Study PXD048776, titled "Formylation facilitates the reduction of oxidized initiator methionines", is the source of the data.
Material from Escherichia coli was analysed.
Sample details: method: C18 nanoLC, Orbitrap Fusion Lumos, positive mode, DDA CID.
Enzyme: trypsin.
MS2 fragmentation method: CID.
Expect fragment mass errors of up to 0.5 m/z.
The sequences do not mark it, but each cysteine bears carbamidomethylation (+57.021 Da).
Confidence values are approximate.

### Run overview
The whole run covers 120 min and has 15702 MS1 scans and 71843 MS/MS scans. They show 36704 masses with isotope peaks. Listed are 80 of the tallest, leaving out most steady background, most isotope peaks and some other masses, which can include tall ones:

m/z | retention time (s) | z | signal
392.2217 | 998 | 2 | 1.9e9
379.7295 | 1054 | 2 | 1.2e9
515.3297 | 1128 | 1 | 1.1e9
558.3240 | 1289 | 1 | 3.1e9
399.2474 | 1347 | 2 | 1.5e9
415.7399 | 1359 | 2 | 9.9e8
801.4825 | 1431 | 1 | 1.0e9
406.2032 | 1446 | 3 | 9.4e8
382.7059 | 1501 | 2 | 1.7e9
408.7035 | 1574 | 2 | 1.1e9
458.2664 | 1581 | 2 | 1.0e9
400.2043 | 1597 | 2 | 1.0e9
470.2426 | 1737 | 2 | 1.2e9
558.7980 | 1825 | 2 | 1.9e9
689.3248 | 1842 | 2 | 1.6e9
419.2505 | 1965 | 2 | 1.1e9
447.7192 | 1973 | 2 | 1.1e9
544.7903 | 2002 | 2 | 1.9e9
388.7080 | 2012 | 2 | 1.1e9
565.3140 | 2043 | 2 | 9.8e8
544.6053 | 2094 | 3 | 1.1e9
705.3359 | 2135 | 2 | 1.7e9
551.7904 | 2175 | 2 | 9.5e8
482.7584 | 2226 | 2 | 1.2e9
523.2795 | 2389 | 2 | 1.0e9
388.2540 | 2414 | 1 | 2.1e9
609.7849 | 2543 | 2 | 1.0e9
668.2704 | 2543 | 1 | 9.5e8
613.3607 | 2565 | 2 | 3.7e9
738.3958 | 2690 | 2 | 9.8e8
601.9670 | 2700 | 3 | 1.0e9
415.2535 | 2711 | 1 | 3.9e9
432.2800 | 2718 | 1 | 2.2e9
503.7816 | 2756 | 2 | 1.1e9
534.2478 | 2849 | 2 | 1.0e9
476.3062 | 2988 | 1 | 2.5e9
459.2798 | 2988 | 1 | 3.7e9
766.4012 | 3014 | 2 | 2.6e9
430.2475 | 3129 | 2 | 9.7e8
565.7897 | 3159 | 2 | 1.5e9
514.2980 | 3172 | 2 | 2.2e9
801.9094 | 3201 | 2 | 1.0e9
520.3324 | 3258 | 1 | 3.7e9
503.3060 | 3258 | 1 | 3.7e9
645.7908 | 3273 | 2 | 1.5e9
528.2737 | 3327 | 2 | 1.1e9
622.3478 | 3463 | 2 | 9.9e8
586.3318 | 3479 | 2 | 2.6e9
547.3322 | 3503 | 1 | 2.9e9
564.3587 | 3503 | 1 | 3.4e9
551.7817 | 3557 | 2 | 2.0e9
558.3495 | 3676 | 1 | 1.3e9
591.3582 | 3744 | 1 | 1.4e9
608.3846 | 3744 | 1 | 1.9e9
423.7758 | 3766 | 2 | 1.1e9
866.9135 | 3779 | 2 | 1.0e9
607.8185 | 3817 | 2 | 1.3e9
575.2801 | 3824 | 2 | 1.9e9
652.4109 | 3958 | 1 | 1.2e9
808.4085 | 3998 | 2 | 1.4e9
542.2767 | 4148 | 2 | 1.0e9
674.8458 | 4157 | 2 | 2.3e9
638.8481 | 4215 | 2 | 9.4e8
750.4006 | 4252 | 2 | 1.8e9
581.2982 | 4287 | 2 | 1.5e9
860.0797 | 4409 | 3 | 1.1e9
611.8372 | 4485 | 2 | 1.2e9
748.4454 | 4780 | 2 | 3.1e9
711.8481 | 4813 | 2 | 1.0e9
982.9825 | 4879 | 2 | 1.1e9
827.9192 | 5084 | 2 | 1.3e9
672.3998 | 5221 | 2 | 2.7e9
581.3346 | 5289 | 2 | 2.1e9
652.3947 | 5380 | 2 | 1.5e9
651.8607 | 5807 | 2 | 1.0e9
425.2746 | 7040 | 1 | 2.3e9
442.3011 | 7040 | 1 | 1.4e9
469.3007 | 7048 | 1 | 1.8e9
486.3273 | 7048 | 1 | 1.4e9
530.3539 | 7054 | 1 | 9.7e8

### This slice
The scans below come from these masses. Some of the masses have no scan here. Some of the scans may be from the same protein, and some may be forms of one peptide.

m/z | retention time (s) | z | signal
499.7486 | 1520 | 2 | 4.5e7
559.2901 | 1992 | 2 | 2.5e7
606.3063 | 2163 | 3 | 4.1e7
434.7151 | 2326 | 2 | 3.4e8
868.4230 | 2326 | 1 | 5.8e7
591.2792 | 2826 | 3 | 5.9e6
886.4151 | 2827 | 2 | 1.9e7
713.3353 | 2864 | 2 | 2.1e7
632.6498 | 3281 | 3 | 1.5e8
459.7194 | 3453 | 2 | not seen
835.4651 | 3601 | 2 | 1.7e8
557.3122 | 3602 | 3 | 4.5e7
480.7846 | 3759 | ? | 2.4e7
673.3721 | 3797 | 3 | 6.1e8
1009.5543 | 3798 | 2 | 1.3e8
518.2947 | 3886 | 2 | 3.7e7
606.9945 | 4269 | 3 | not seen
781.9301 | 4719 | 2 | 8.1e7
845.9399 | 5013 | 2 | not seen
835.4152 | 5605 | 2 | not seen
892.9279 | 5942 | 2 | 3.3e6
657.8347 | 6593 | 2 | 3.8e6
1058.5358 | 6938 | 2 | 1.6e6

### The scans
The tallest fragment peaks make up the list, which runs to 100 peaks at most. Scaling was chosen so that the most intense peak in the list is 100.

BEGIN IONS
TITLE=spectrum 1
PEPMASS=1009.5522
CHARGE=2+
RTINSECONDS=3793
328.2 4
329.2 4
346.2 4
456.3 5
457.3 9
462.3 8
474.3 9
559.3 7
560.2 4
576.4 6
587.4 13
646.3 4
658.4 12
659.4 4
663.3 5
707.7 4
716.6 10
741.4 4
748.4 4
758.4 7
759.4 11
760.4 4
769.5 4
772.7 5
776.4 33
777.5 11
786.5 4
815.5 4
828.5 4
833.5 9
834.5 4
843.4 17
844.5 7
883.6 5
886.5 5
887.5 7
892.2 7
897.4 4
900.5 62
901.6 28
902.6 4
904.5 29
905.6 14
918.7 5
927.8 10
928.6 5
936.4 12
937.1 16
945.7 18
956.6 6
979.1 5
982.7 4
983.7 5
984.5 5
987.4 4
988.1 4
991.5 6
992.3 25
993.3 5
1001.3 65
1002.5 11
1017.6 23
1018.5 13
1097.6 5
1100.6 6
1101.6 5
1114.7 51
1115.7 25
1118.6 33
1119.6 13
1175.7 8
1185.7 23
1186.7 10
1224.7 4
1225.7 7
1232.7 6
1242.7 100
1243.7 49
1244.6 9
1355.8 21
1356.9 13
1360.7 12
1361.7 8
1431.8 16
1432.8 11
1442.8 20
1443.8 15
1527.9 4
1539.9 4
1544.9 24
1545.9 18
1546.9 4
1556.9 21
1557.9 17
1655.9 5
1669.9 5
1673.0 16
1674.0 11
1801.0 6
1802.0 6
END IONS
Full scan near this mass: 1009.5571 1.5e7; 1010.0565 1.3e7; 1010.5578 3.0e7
First choice: KGYINSLGALTGGQALQQAK (99%)
Explained peaks:
328.2  y3-H2O
329.2  y3-NH3
346.2  y3
456.3  y4-H2O
457.3  y4-NH3
462.3  b4
474.3  y4
559.3  b5-NH3
576.4  b5
587.4  y5
646.3  b6-NH3
658.4  y6
659.4  y6+i
663.3  b6
716.6  b15^2
748.4  a7
758.4  b7-H2O
759.4  b7-NH3
760.4  b7-NH3+i
769.5  y7-NH3
776.4  b7
777.5  b7+i
786.5  y7
815.5  b8-H2O
833.5  b8
834.5  b8+i
843.4  y8
844.5  y8+i
883.6  y9-NH3
886.5  b9-H2O
887.5  b9-NH3
900.5  y9
901.6  y9+i
904.5  b9
905.6  b9+i
945.7  y19^2
983.7  y10-H2O
1017.6  b10
1018.5  b10+i
1097.6  y11-NH3
1100.6  b11-H2O
1114.7  y11
1115.7  y11+i
1118.6  b11
1119.6  b11+i
1175.7  b12
1185.7  y12
1186.7  y12+i
1224.7  y13-H2O
1225.7  y13-NH3
1232.7  b13
1242.7  y13
1243.7  y13+i
1355.8  y14
1356.9  y14+i
1360.7  b14
1361.7  b14+i
1431.8  b15
1432.8  b15+i
1442.8  y15
1443.8  y15+i
1527.9  b16-NH3
1539.9  y16-NH3
1544.9  b16
1545.9  b16+i
1556.9  y16
1557.9  y16+i
1655.9  b17-NH3
1669.9  y17
1673.0  b17
1674.0  b17+i
1801.0  b18
1802.0  b18+i

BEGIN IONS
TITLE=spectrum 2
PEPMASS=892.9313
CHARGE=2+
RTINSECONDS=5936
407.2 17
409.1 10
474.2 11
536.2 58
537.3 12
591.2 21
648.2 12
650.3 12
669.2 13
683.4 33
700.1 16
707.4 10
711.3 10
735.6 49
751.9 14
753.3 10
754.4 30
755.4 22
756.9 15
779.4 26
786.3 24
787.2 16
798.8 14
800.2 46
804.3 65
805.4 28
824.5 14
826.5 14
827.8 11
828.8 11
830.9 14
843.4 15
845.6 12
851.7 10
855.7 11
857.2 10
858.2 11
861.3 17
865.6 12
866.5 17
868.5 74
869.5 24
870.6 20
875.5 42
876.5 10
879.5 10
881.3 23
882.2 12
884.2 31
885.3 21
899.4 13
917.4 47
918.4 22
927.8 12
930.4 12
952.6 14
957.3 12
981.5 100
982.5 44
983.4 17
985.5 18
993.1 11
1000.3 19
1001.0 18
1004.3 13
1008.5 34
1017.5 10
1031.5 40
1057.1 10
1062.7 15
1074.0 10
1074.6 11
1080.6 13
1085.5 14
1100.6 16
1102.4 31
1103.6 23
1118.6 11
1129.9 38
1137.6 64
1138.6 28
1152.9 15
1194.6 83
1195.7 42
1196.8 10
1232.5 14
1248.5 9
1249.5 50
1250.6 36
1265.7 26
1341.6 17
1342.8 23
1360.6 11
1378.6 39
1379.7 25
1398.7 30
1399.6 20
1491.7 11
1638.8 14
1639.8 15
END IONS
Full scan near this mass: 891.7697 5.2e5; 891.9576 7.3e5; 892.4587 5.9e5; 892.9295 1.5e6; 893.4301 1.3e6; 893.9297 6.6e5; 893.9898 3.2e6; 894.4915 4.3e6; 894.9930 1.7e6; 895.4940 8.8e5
First choice: DAEAGFGGVLNAFELM(ox)K (99%)
Explained peaks:
407.2  y3
536.2  y4
537.3  y4+i
591.2  b6
648.2  b7
683.4  y5
700.1  y13^2
735.6  y14^2
754.4  y6
786.3  b9-H2O
787.2  b9-H2O+i
800.2  y15^2
804.3  b9
805.4  b9+i
868.5  y7
869.5  y7+i
884.2  parent-H2O^2
899.4  b10-H2O
917.4  b10
918.4  b10+i
981.5  y8
982.5  y8+i
1031.5  b11
1074.6  a12
1080.6  y9
1085.5  b12-NH3
1102.4  b12
1103.6  b12+i
1137.6  y10
1138.6  y10+i
1194.6  y11
1195.7  y11+i
1232.5  b13-NH3
1249.5  b13
1250.6  b13+i
1341.6  y12
1360.6  b14-H2O
1378.6  b14
1379.7  b14+i
1398.7  y13
1399.6  y13+i
1491.7  b15
1638.8  b16
1639.8  b16+i

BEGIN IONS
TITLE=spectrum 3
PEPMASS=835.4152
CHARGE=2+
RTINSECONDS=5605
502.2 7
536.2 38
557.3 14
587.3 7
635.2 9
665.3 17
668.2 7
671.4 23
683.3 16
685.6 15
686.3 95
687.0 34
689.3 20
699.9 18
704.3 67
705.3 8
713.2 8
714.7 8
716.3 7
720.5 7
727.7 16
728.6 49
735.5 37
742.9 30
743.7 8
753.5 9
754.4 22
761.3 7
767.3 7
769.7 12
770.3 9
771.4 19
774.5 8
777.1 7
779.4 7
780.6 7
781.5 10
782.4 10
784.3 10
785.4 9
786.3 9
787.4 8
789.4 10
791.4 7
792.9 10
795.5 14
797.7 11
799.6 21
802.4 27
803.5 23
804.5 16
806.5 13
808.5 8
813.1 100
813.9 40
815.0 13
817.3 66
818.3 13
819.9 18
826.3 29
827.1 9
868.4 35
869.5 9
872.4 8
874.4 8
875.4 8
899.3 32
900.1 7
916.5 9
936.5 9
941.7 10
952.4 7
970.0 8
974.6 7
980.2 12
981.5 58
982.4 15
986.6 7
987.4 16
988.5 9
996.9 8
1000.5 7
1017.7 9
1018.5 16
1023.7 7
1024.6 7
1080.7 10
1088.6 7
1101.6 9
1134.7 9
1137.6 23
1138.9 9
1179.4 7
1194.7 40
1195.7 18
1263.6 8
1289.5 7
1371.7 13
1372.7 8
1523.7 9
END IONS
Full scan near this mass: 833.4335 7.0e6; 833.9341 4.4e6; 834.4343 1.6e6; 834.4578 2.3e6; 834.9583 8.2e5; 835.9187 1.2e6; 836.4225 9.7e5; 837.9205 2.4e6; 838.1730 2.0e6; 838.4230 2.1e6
Relative to scan 2, this peptide measures about 115.03 Da lighter. The peaks in common include that scan's y6, y7, y8, y9, y10, y11, y13^2 and y14^2. Moved by the same mass: that scan's b9 to 689.3 (b8 here), b10 to 802.4 (b9 here), b11 to 916.5 (b10 here), b12 to 987.4 (b11 here), b13 to 1134.7 (b12 here).
First choice: AEAGFGGVLNAFELM(ox)K (99%)
Explained peaks:
536.2  y4
665.3  y5-H2O
671.4  y12^2 or b8-H2O
683.3  y5
689.3  b8
699.9  y13^2
735.5  y14^2
754.4  y6
784.3  b9-H2O
802.4  b9
826.3  parent-H2O^2
868.4  y7
869.5  y7+i
916.5  b10
981.5  y8
982.4  y8+i
987.4  b11
988.5  b11+i
1080.7  y9
1134.7  b12
1137.6  y10
1194.7  y11
1195.7  y11+i
1263.6  b13
1523.7  b15

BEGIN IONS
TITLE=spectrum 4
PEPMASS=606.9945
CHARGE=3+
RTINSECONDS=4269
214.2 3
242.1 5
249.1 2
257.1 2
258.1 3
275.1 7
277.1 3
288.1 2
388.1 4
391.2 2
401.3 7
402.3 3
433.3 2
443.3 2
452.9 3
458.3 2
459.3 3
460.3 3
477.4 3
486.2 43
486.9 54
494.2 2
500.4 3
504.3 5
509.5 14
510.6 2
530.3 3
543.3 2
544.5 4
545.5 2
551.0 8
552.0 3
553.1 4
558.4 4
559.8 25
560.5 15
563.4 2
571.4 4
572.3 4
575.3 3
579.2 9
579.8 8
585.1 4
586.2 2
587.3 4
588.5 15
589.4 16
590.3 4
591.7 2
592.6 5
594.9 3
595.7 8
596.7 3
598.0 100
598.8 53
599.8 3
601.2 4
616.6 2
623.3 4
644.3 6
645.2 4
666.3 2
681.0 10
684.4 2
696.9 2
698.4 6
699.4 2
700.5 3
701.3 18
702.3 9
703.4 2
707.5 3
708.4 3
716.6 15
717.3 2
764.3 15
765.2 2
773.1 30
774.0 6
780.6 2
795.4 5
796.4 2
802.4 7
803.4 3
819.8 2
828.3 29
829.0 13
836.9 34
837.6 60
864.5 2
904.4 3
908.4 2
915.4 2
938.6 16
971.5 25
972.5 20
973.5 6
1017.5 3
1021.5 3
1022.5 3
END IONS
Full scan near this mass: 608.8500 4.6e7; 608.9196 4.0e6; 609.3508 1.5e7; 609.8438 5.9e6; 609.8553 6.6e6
Relative to scan 1, this peptide measures about 199.13 Da lighter. Recurring here: scan 1's b9, b10 and b15^2. Moved by the same mass: that scan's y4 to 275.1 (y2 here), y5 to 388.1 (y3 here), y6 to 459.3 (y4 here), y7 to 587.3 (y5 here), y8 to 644.3 (y6 here).
First choice: KGYINSLGALTGGQALQQ (99%)
Explained peaks:
275.1  y2
388.1  y3
459.3  y4
509.5  b10^2
551.0  b11-H2O^2
559.8  b11^2
587.3  y5
588.5  b12^2
644.3  y6
681.0  b14^2
701.3  y7
702.3  y7+i
716.6  b15^2
764.3  b16-H2O^2 or b16-NH3^2
773.1  b16^2
802.4  y8
803.4  y8+i
836.9  b17^2
904.4  b9
915.4  y9
1017.5  b10

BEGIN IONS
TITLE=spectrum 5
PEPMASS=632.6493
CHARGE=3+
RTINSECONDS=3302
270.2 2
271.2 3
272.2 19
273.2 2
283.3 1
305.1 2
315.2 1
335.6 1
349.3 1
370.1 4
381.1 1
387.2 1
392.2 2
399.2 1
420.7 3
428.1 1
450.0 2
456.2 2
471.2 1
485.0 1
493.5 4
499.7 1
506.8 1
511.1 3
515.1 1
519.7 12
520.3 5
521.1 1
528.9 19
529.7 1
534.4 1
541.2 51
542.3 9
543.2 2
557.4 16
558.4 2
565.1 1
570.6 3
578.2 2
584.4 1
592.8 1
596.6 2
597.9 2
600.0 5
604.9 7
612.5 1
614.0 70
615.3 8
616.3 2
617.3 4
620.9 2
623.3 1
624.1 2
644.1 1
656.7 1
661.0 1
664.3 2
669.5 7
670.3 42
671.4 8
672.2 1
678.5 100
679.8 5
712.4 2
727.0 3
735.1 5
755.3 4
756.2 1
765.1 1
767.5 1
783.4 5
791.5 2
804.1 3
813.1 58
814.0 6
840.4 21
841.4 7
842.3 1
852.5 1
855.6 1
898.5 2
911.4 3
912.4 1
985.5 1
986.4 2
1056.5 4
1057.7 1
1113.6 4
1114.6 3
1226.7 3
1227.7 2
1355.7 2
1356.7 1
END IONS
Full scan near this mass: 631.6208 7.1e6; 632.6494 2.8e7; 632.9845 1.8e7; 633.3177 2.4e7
First choice: RADQIQWSAGIEPGDPR (99%)
Explained peaks:
271.2  y5^2
272.2  y2
370.1  y3-NH3
420.7  y8^2
456.2  y9^2
519.7  b9-H2O^2
528.9  b9^2
541.2  y5
542.3  y5+i
557.4  b10^2
604.9  b11-H2O^2
614.0  b11^2
670.3  y6
671.4  y6+i
678.5  b12^2
712.4  b6
727.0  b13^2
755.3  b14^2
783.4  y7
813.1  b15^2
840.4  y8
841.4  y8+i
898.5  b7
911.4  y9
912.4  y9+i
1056.5  b9
1113.6  b10
1114.6  b10+i
1226.7  b11
1227.7  b11+i
1355.7  b12
1356.7  b12+i

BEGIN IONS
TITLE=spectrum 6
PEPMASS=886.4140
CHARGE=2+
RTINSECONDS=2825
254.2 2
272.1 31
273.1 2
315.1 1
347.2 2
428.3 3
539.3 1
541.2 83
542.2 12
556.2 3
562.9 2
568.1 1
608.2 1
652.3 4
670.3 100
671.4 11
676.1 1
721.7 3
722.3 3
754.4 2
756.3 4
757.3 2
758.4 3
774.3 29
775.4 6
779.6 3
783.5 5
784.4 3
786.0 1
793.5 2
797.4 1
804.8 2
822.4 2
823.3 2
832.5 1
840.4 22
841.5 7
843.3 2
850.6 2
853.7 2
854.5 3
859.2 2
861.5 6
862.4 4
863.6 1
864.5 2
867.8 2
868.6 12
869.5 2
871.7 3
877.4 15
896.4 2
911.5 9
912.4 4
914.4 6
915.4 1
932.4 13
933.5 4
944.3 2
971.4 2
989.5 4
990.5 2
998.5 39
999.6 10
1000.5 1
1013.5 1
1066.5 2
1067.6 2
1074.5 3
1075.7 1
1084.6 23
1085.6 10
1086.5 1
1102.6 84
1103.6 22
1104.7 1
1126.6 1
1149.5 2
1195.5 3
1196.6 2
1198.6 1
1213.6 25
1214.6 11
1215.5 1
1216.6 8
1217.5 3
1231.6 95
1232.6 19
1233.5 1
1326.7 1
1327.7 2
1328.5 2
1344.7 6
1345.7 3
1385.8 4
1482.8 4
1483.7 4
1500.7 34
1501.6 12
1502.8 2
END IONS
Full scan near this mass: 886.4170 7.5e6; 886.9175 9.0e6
Compared with scan 5, the neutral mass is about 124.11 Da lighter. Shared peaks include scan 5's y2, y5, y6, y7, y8 and y9. Moved by the same mass: scan 5's b7 to 774.3 (b6 here), b9 to 932.4 (b8 here), b10 to 989.5 (b9 here), b11 to 1102.6 (b10 here), b12 to 1231.6 (b11 here).
First choice: ADQIQW(diox)SAGIEPGDPR (90%)
Explained peaks:
272.1  y2
428.3  b4
541.2  y5
542.2  y5+i
556.2  b5
652.3  y6-H2O
670.3  y6
671.4  y6+i
756.3  b6-H2O
774.3  b6
775.4  b6+i
783.5  y7
793.5  y14^2
840.4  y8
841.5  y8+i
861.5  b7
862.4  b7+i
877.4  parent-H2O^2
911.5  y9
912.4  y9+i
914.4  b8-H2O
932.4  b8
933.5  b8+i
971.4  b9-H2O
989.5  b9
990.5  b9+i
998.5  y10
999.6  y10+i
1074.5  a10
1084.6  b10-H2O
1085.6  b10-H2O+i
1102.6  b10
1103.6  b10+i
1213.6  b11-H2O
1216.6  y11
1217.5  y11+i
1231.6  b11
1232.6  b11+i
1344.7  y12
1345.7  y12+i
1385.8  b13
1482.8  b14-H2O
1500.7  b14
1501.6  b14+i

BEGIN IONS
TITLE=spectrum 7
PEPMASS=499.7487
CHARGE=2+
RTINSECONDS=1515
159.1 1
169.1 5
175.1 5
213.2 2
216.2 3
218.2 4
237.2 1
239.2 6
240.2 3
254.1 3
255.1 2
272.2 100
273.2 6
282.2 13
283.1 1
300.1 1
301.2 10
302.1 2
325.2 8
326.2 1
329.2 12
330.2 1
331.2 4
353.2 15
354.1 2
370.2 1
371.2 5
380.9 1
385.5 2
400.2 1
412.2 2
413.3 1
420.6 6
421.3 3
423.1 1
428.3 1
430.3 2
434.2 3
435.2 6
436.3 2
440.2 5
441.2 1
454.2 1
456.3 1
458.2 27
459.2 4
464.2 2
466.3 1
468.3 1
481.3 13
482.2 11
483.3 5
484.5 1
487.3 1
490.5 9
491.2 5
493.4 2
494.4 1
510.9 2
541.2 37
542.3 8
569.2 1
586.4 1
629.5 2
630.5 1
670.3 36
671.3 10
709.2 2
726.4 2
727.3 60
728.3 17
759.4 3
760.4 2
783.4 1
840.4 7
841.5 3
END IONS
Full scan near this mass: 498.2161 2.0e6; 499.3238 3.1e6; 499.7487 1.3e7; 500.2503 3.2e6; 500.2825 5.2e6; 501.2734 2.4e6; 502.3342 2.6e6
Relative to scan 5, this peptide measures about 897.44 Da lighter. The peaks in common include scan 5's y2, y5, y6 and y8. Shifted by that mass: that scan's b10 to 216.2 (b3 here), b11 to 329.2 (b4 here), b12 to 458.2 (b5 here).
First choice: SAGIEPGDPR (99%)
Explained peaks:
175.1  y1
216.2  b3
254.1  y2-H2O
272.2  y2
301.2  a4
329.2  b4
440.2  b5-H2O
441.2  b5-H2O+i
458.2  b5
459.2  b5+i
490.5  parent-H2O^2
541.2  y5
542.3  y5+i
670.3  y6
671.3  y6+i
727.3  b8
728.3  b8+i
840.4  y8
841.5  y8+i

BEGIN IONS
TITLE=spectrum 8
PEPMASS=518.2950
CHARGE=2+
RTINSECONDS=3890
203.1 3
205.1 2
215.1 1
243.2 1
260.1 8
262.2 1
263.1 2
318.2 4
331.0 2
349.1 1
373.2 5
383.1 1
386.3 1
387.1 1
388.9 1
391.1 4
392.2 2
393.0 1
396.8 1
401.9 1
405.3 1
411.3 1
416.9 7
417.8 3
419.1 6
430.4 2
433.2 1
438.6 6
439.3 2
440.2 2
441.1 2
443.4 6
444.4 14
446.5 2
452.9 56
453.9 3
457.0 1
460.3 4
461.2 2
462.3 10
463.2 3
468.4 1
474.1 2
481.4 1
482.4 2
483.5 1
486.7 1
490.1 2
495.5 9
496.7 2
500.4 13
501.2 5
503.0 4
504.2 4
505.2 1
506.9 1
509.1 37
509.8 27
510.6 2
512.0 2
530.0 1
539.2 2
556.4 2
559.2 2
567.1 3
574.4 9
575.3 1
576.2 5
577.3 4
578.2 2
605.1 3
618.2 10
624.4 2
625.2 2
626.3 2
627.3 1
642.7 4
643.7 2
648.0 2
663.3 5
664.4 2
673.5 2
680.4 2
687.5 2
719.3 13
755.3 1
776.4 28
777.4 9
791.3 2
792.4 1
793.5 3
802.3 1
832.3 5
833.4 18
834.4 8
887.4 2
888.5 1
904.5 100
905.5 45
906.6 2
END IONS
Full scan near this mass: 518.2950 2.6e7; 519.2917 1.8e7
Compared with scan 1, the neutral mass is about 982.51 Da lighter. The peaks in common include scan 1's b4, b5, b6, b7, b8 and b9. Moved by the same mass: that scan's y12 to 203.1 (y2 here), y13 to 260.1 (y3 here), y14 to 373.2 (y4 here), y15 to 460.3 (y5 here), y16 to 574.4 (y6 here).
First choice: KGYINSLGAL (99%)
Explained peaks:
203.1  y2
260.1  y3
373.2  y4
444.4  b4-H2O or b9-NH3^2
452.9  b9^2
460.3  y5
462.3  b4
463.2  b4+i
509.1  parent-H2O^2
559.2  b5-NH3
574.4  y6
575.3  y6+i
576.2  b5
663.3  b6
664.4  b6+i
776.4  b7
777.4  b7+i
833.4  b8
834.4  b8+i
904.5  b9
905.5  b9+i

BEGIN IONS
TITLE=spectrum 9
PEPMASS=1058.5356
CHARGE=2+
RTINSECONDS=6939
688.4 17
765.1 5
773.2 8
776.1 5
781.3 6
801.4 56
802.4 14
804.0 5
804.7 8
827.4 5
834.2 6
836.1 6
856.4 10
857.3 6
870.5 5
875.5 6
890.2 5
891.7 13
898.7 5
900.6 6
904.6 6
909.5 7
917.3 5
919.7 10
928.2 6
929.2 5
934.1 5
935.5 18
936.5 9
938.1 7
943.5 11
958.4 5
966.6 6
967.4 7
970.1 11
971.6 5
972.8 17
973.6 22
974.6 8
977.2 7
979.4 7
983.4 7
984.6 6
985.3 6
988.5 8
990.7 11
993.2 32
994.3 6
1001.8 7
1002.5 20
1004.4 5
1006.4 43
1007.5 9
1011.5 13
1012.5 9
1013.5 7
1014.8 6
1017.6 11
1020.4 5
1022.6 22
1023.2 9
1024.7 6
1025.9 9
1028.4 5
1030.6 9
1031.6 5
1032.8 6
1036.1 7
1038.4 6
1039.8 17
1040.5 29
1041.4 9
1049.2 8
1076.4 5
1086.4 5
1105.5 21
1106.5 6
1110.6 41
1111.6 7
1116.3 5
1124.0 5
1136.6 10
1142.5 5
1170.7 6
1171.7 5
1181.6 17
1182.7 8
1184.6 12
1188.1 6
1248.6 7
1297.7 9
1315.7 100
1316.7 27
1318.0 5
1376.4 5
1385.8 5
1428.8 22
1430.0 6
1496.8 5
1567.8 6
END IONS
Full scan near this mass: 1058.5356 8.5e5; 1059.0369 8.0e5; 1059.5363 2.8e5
First choice: YVDYFLPIVADAEAGFGGVL (90%)
Explained peaks:
688.4  b5
801.4  b6
870.5  a7
935.5  y10
936.5  y10+i
988.5  y11-H2O
1006.4  y11
1007.5  y11+i
1011.5  b8
1012.5  b8+i
1105.5  y12
1106.5  y12+i
1110.6  b9
1111.6  b9+i
1181.6  b10
1182.7  b10+i
1297.7  y14-H2O
1315.7  y14
1316.7  y14+i
1428.8  y15
1496.8  b13
1567.8  b14

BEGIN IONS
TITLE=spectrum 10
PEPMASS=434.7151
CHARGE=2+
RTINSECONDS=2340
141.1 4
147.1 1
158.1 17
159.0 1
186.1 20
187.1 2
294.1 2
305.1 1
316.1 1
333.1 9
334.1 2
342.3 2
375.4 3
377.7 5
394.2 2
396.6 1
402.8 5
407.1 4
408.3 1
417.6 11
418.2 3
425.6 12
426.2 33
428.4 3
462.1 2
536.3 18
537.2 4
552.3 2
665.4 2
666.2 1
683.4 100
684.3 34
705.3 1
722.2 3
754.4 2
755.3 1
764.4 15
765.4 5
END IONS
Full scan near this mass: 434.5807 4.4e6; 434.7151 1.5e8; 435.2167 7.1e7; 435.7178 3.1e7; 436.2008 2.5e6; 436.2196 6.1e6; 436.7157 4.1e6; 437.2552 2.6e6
Against scan 3, this peptide measures about 801.40 Da lighter. Recurring here: scan 3's y4, y5 and y6. Moved by the same mass: scan 3's b11 to 186.1 (b2 here), b12 to 333.1 (b3 here), b13 to 462.1 (b4 here), b15 to 722.2 (b6 here).
First choice: NAFELM(ox)K (99%)
Explained peaks:
158.1  a2
186.1  b2
333.1  b3
377.7  y6^2
407.1  y3
408.3  y3+i
425.6  parent-H2O^2
462.1  b4
536.3  y4
537.2  y4+i
683.4  y5
684.3  y5+i
722.2  b6
754.4  y6
755.3  y6+i

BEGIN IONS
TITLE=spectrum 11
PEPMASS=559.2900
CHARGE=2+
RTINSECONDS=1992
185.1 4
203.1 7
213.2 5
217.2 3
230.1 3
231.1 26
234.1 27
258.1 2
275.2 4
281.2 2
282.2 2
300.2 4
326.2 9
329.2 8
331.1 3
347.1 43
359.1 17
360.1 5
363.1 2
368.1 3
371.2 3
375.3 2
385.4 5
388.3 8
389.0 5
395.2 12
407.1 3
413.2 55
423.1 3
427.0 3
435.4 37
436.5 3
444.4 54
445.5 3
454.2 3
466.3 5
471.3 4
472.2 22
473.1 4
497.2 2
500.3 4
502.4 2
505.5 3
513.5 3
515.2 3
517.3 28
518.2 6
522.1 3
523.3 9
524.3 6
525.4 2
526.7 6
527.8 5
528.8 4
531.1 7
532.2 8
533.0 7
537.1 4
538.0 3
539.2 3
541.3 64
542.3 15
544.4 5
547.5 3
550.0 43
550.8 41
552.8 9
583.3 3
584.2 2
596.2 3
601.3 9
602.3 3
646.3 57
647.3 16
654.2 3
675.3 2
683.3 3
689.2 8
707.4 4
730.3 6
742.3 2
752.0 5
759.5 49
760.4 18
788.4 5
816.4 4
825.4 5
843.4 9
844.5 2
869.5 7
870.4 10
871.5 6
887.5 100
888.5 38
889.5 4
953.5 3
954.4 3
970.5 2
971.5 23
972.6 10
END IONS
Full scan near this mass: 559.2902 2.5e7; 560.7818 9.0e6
First choice: TQ(deam)QIEELQK (95%)
Explained peaks:
203.1  a2
213.2  b2-H2O
231.1  b2
258.1  y2-NH3
275.2  y2
331.1  a3
359.1  b3
360.1  b3+i
388.3  y3
444.4  y7^2
454.2  b4-H2O
472.2  b4
473.1  b4+i
517.3  y4
518.2  y4+i
550.0  parent-H2O^2
583.3  b5-H2O
601.3  b5
602.3  b5+i
646.3  y5
647.3  y5+i
730.3  b6
759.5  y6
760.4  y6+i
825.4  b7-H2O
843.4  b7
844.5  b7+i
869.5  y7-H2O
870.4  y7-NH3
871.5  y7-NH3+i
887.5  y7
888.5  y7+i
953.5  b8-H2O
971.5  b8
972.6  b8+i

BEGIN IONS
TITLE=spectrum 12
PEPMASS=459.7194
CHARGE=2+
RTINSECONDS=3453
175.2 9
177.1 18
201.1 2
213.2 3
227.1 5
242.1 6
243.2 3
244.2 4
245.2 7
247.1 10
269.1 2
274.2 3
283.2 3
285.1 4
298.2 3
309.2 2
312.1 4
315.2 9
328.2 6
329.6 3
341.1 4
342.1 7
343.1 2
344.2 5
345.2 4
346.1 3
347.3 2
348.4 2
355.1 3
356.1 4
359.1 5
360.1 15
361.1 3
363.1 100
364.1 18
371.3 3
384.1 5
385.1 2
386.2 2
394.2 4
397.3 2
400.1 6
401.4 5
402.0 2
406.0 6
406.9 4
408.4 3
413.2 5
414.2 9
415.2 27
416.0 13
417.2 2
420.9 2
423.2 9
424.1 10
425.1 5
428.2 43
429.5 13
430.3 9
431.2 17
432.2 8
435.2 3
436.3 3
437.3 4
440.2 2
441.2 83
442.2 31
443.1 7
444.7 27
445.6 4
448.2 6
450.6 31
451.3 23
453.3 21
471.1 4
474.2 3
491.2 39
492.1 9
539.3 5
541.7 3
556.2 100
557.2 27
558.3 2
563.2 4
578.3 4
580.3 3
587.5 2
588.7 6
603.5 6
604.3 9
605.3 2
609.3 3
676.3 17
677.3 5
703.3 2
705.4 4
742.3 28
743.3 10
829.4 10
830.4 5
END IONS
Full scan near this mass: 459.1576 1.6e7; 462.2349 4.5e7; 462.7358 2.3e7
Compared with scan 6, this peptide measures about 853.39 Da lighter. The peaks in common include that scan's b4 and b5. Moved by the same mass: that scan's y11 to 363.1 (y3 here), y12 to 491.2 (y4 here).
First choice: ADQIQWSA (99%)
Explained peaks:
177.1  y2
315.2  b3
363.1  y3
364.1  y3+i
428.2  b4
450.6  parent-H2O^2
474.2  y4-NH3
491.2  y4
492.1  y4+i
556.2  b5
557.2  b5+i
604.3  y5
605.3  y5+i
742.3  b6
743.3  b6+i
829.4  b7

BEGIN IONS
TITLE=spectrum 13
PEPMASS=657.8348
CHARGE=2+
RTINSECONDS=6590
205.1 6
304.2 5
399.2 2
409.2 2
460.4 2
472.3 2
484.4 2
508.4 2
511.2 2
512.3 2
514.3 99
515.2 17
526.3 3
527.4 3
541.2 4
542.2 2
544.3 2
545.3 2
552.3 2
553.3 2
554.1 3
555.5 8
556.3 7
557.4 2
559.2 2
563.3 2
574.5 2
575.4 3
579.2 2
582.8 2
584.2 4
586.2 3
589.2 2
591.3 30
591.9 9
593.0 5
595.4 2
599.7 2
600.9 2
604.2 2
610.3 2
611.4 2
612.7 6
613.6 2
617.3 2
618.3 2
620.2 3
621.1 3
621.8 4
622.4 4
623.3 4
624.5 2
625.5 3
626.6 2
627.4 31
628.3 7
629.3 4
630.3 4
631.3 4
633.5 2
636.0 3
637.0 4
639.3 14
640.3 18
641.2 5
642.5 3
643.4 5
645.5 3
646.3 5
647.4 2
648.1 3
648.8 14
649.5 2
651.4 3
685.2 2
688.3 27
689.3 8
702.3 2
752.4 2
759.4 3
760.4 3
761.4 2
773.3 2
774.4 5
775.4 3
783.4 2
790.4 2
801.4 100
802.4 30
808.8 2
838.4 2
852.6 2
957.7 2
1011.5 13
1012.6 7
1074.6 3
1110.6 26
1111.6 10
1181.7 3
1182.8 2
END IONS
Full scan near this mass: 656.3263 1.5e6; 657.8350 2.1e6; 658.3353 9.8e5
Against scan 9, the neutral mass is about 801.40 Da lighter. The peaks in common include scan 9's b5, b6, b8, b9 and b10. Moved by the same mass: that scan's y11 to 205.1 (y2 here), y12 to 304.2 (y3 here), y14 to 514.3 (y5 here), y15 to 627.4 (y6 here).
First choice: YVDYFLPIVAD (99%)
Explained peaks:
205.1  y2
304.2  y3
399.2  y4-H2O
514.3  y5
515.2  y5+i
541.2  b4
542.2  b4+i
627.4  y6
628.3  y6+i
648.8  parent-H2O^2
688.3  b5
689.3  b5+i
774.4  y7
775.4  y7+i
783.4  b6-H2O
801.4  b6
802.4  b6+i
1011.5  b8
1012.6  b8+i
1110.6  b9
1111.6  b9+i
1181.7  b10
1182.8  b10+i

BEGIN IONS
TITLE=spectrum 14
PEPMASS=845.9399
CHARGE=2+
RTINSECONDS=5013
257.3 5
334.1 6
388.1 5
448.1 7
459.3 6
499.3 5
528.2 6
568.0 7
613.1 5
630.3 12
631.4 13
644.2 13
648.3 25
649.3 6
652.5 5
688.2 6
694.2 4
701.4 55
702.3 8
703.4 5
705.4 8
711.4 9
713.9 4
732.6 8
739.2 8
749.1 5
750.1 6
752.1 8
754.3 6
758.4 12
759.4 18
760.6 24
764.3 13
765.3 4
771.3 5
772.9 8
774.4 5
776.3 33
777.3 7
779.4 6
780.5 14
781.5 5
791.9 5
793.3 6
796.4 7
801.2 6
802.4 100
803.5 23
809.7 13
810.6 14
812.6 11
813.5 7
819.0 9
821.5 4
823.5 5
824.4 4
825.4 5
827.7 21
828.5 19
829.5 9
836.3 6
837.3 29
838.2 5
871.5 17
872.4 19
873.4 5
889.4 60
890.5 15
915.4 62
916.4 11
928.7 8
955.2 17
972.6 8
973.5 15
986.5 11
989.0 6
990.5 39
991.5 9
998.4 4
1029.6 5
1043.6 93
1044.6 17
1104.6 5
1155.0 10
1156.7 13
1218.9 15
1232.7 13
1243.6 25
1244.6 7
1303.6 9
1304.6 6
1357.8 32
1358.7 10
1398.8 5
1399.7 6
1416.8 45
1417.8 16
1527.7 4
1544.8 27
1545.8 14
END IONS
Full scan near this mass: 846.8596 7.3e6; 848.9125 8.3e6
Relative to scan 4, this peptide measures about 128.10 Da lighter. Shared peaks include scan 4's y3, y4, y6, y7, y8 and y9. Moved by the same mass: that scan's b9 to 776.3 (b8 here), b10 to 889.4 (b9 here).
First choice: GYINSLGALTGGQALQQ (99%)
Explained peaks:
334.1  b3
388.1  y3
448.1  b4
459.3  y4
630.3  b6-H2O
631.4  b6-NH3
644.2  y6
648.3  b6
649.3  b6+i
688.2  b7-NH3
701.4  y7
702.3  y7+i
705.4  b7
758.4  b8-H2O
759.4  b8-NH3
776.3  b8
777.3  b8+i
802.4  y8
803.5  y8+i
871.5  b9-H2O
872.4  b9-NH3
873.4  b9-NH3+i
889.4  b9
890.5  b9+i
915.4  y9
916.4  y9+i
973.5  b10-NH3
986.5  y10
990.5  b10
991.5  b10+i
1029.6  b11-H2O
1043.6  y11
1044.6  y11+i
1104.6  b12
1156.7  y12
1232.7  b13
1243.6  y13
1244.6  y13+i
1303.6  b14
1304.6  b14+i
1357.8  y14
1358.7  y14+i
1398.8  b15-H2O
1399.7  b15-NH3
1416.8  b15
1417.8  b15+i
1527.7  b16-NH3
1544.8  b16
1545.8  b16+i

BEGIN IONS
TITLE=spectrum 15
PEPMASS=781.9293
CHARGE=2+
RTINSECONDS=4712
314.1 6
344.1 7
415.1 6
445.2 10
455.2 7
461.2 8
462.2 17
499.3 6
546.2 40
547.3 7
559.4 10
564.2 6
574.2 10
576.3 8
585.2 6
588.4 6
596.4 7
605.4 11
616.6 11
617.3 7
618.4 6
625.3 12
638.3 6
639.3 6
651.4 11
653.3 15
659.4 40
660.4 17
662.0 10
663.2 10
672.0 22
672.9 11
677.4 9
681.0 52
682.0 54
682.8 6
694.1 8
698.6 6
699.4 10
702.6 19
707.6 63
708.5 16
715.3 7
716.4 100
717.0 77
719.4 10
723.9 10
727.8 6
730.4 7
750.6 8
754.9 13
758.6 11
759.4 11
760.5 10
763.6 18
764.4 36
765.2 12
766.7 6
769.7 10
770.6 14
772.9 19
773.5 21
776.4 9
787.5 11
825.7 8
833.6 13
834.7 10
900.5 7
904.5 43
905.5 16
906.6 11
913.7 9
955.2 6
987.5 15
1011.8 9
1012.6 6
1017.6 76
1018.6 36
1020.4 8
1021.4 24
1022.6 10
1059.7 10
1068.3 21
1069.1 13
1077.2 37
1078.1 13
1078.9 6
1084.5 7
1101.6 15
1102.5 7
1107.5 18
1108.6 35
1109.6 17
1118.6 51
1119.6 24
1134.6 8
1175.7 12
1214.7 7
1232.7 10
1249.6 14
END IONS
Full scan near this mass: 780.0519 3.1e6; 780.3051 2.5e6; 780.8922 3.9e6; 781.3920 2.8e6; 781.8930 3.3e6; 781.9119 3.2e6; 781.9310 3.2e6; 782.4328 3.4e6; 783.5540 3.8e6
Compared with scan 4, the neutral mass is about 256.12 Da lighter. The peaks in common include scan 4's b9, b10, b14^2 and b15^2. Moved by the same mass: scan 4's y8 to 546.2 (y6 here), y9 to 659.4 (y7 here).
First choice: KGYINSLGALTGGQAL (99%)
Explained peaks:
314.1  y3-NH3
445.2  y5 or b4-NH3
462.2  b4
546.2  y6
547.3  y6+i
559.4  b5-NH3
576.3  b5
659.4  y7
660.4  y7+i
681.0  b14^2
716.4  b15^2
730.4  y8
772.9  parent-H2O^2
776.4  b7
787.5  y9
900.5  y10
904.5  b9
905.5  b9+i
987.5  y11
1017.6  b10
1018.6  b10+i
1084.5  y12-NH3
1101.6  y12
1102.5  y12+i
1118.6  b11
1119.6  b11+i
1175.7  b12
1232.7  b13

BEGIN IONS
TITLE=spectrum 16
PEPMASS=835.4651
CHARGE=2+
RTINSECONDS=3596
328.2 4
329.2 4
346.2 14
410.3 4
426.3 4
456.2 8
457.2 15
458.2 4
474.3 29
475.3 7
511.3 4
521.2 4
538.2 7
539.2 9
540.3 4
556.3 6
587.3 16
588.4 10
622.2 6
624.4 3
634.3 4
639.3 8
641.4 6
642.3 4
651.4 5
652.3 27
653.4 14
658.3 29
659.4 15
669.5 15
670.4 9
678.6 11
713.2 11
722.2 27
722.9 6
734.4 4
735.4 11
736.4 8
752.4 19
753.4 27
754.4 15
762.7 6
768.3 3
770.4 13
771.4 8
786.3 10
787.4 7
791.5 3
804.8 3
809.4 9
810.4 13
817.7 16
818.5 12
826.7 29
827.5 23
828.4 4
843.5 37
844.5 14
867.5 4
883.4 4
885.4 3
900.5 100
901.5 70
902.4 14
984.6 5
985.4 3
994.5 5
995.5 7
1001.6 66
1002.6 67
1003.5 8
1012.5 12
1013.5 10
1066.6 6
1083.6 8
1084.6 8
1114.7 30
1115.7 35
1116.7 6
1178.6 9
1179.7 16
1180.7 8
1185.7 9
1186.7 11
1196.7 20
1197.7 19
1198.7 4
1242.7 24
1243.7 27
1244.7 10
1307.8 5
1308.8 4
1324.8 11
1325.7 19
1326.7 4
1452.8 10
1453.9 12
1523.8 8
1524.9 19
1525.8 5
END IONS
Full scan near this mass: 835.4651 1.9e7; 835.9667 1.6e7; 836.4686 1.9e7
Relative to scan 1, this peptide measures about 348.17 Da lighter. Recurring here: scan 1's y4, y5, y6, y8, y9, y11, y12 and y13. Shifted by that mass: scan 1's b9 to 556.3 (b6 here), b10 to 669.5 (b7 here), b11 to 770.4 (b8 here), b14 to 1012.5 (b11 here), b15 to 1083.6 (b12 here).
First choice: INSLGALTGGQALQQAK (99%)
Explained peaks:
328.2  y3-H2O
329.2  y3-NH3
346.2  y3
410.3  b4-H2O
456.2  y4-H2O
457.2  y4-NH3 or a5
474.3  y4
475.3  y4+i
538.2  b6-H2O
539.2  b6-NH3
540.3  b6-NH3+i
556.3  b6
587.3  y5
651.4  b7-H2O
652.3  b7-NH3
653.4  b7-NH3+i
658.3  y6
659.4  y6+i
669.5  b7
670.4  b7+i
678.6  y14^2
722.2  y15^2
752.4  b8-H2O
753.4  b8-NH3
754.4  b8-NH3+i
770.4  b8
771.4  b8+i
809.4  b9-H2O
810.4  b9-NH3
826.7  parent-H2O^2
843.5  y8
844.5  y8+i
867.5  b10-NH3
883.4  y9-NH3
900.5  y9
901.5  y9+i
994.5  b11-H2O
995.5  b11-NH3
1001.6  y10
1012.5  b11
1013.5  b11+i
1066.6  b12-NH3
1083.6  b12
1114.7  y11
1178.6  b13-H2O
1179.7  b13-NH3
1180.7  b13-NH3+i
1185.7  y12
1196.7  b13
1197.7  b13+i
1242.7  y13
1307.8  b14-NH3
1308.8  b14-NH3+i
1324.8  b14
1452.8  b15
1523.8  b16

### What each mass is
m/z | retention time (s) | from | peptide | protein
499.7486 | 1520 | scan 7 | SAGIEPGDPR | aceA
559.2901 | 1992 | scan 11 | TQ(deam)QIEELQK | aceA
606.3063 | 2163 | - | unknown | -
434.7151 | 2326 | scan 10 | NAFELM(ox)K | aceA
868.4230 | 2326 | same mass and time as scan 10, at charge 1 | NAFELM(ox)K | aceA
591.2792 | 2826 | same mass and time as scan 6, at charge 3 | ADQIQW(diox)SAGIEPGDPR | aceA
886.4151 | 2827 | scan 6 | ADQIQW(diox)SAGIEPGDPR | aceA
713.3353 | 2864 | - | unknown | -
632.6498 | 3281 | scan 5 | RADQIQWSAGIEPGDPR | aceA
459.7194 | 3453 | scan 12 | ADQIQWSA | aceA
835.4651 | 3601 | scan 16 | INSLGALTGGQALQQAK | aceA
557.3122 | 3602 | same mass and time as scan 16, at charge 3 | INSLGALTGGQALQQAK | aceA
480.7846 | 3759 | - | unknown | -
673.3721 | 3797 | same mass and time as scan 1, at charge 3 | KGYINSLGALTGGQALQQAK | aceA
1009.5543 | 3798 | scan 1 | KGYINSLGALTGGQALQQAK | aceA
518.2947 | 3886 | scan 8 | KGYINSLGAL | aceA
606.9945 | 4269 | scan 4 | KGYINSLGALTGGQALQQ | aceA
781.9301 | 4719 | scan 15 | KGYINSLGALTGGQAL | aceA
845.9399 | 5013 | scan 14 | GYINSLGALTGGQALQQ | aceA
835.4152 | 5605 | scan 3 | AEAGFGGVLNAFELM(ox)K | aceA
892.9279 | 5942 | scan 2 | DAEAGFGGVLNAFELM(ox)K | aceA
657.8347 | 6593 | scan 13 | YVDYFLPIVAD | aceA
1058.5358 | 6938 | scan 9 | YVDYFLPIVADAEAGFGGVL | aceA

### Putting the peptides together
- Scans 1, 2, 3, 4, 5, 6, 7, 8, 9, 10, 11, 12, 13, 14, 15 and 16: 16 peptides of Isocitrate lyase (aceA, P0A9G6). These scans cover residues 5-13, 63-82 and 130-173 of its 434 residues.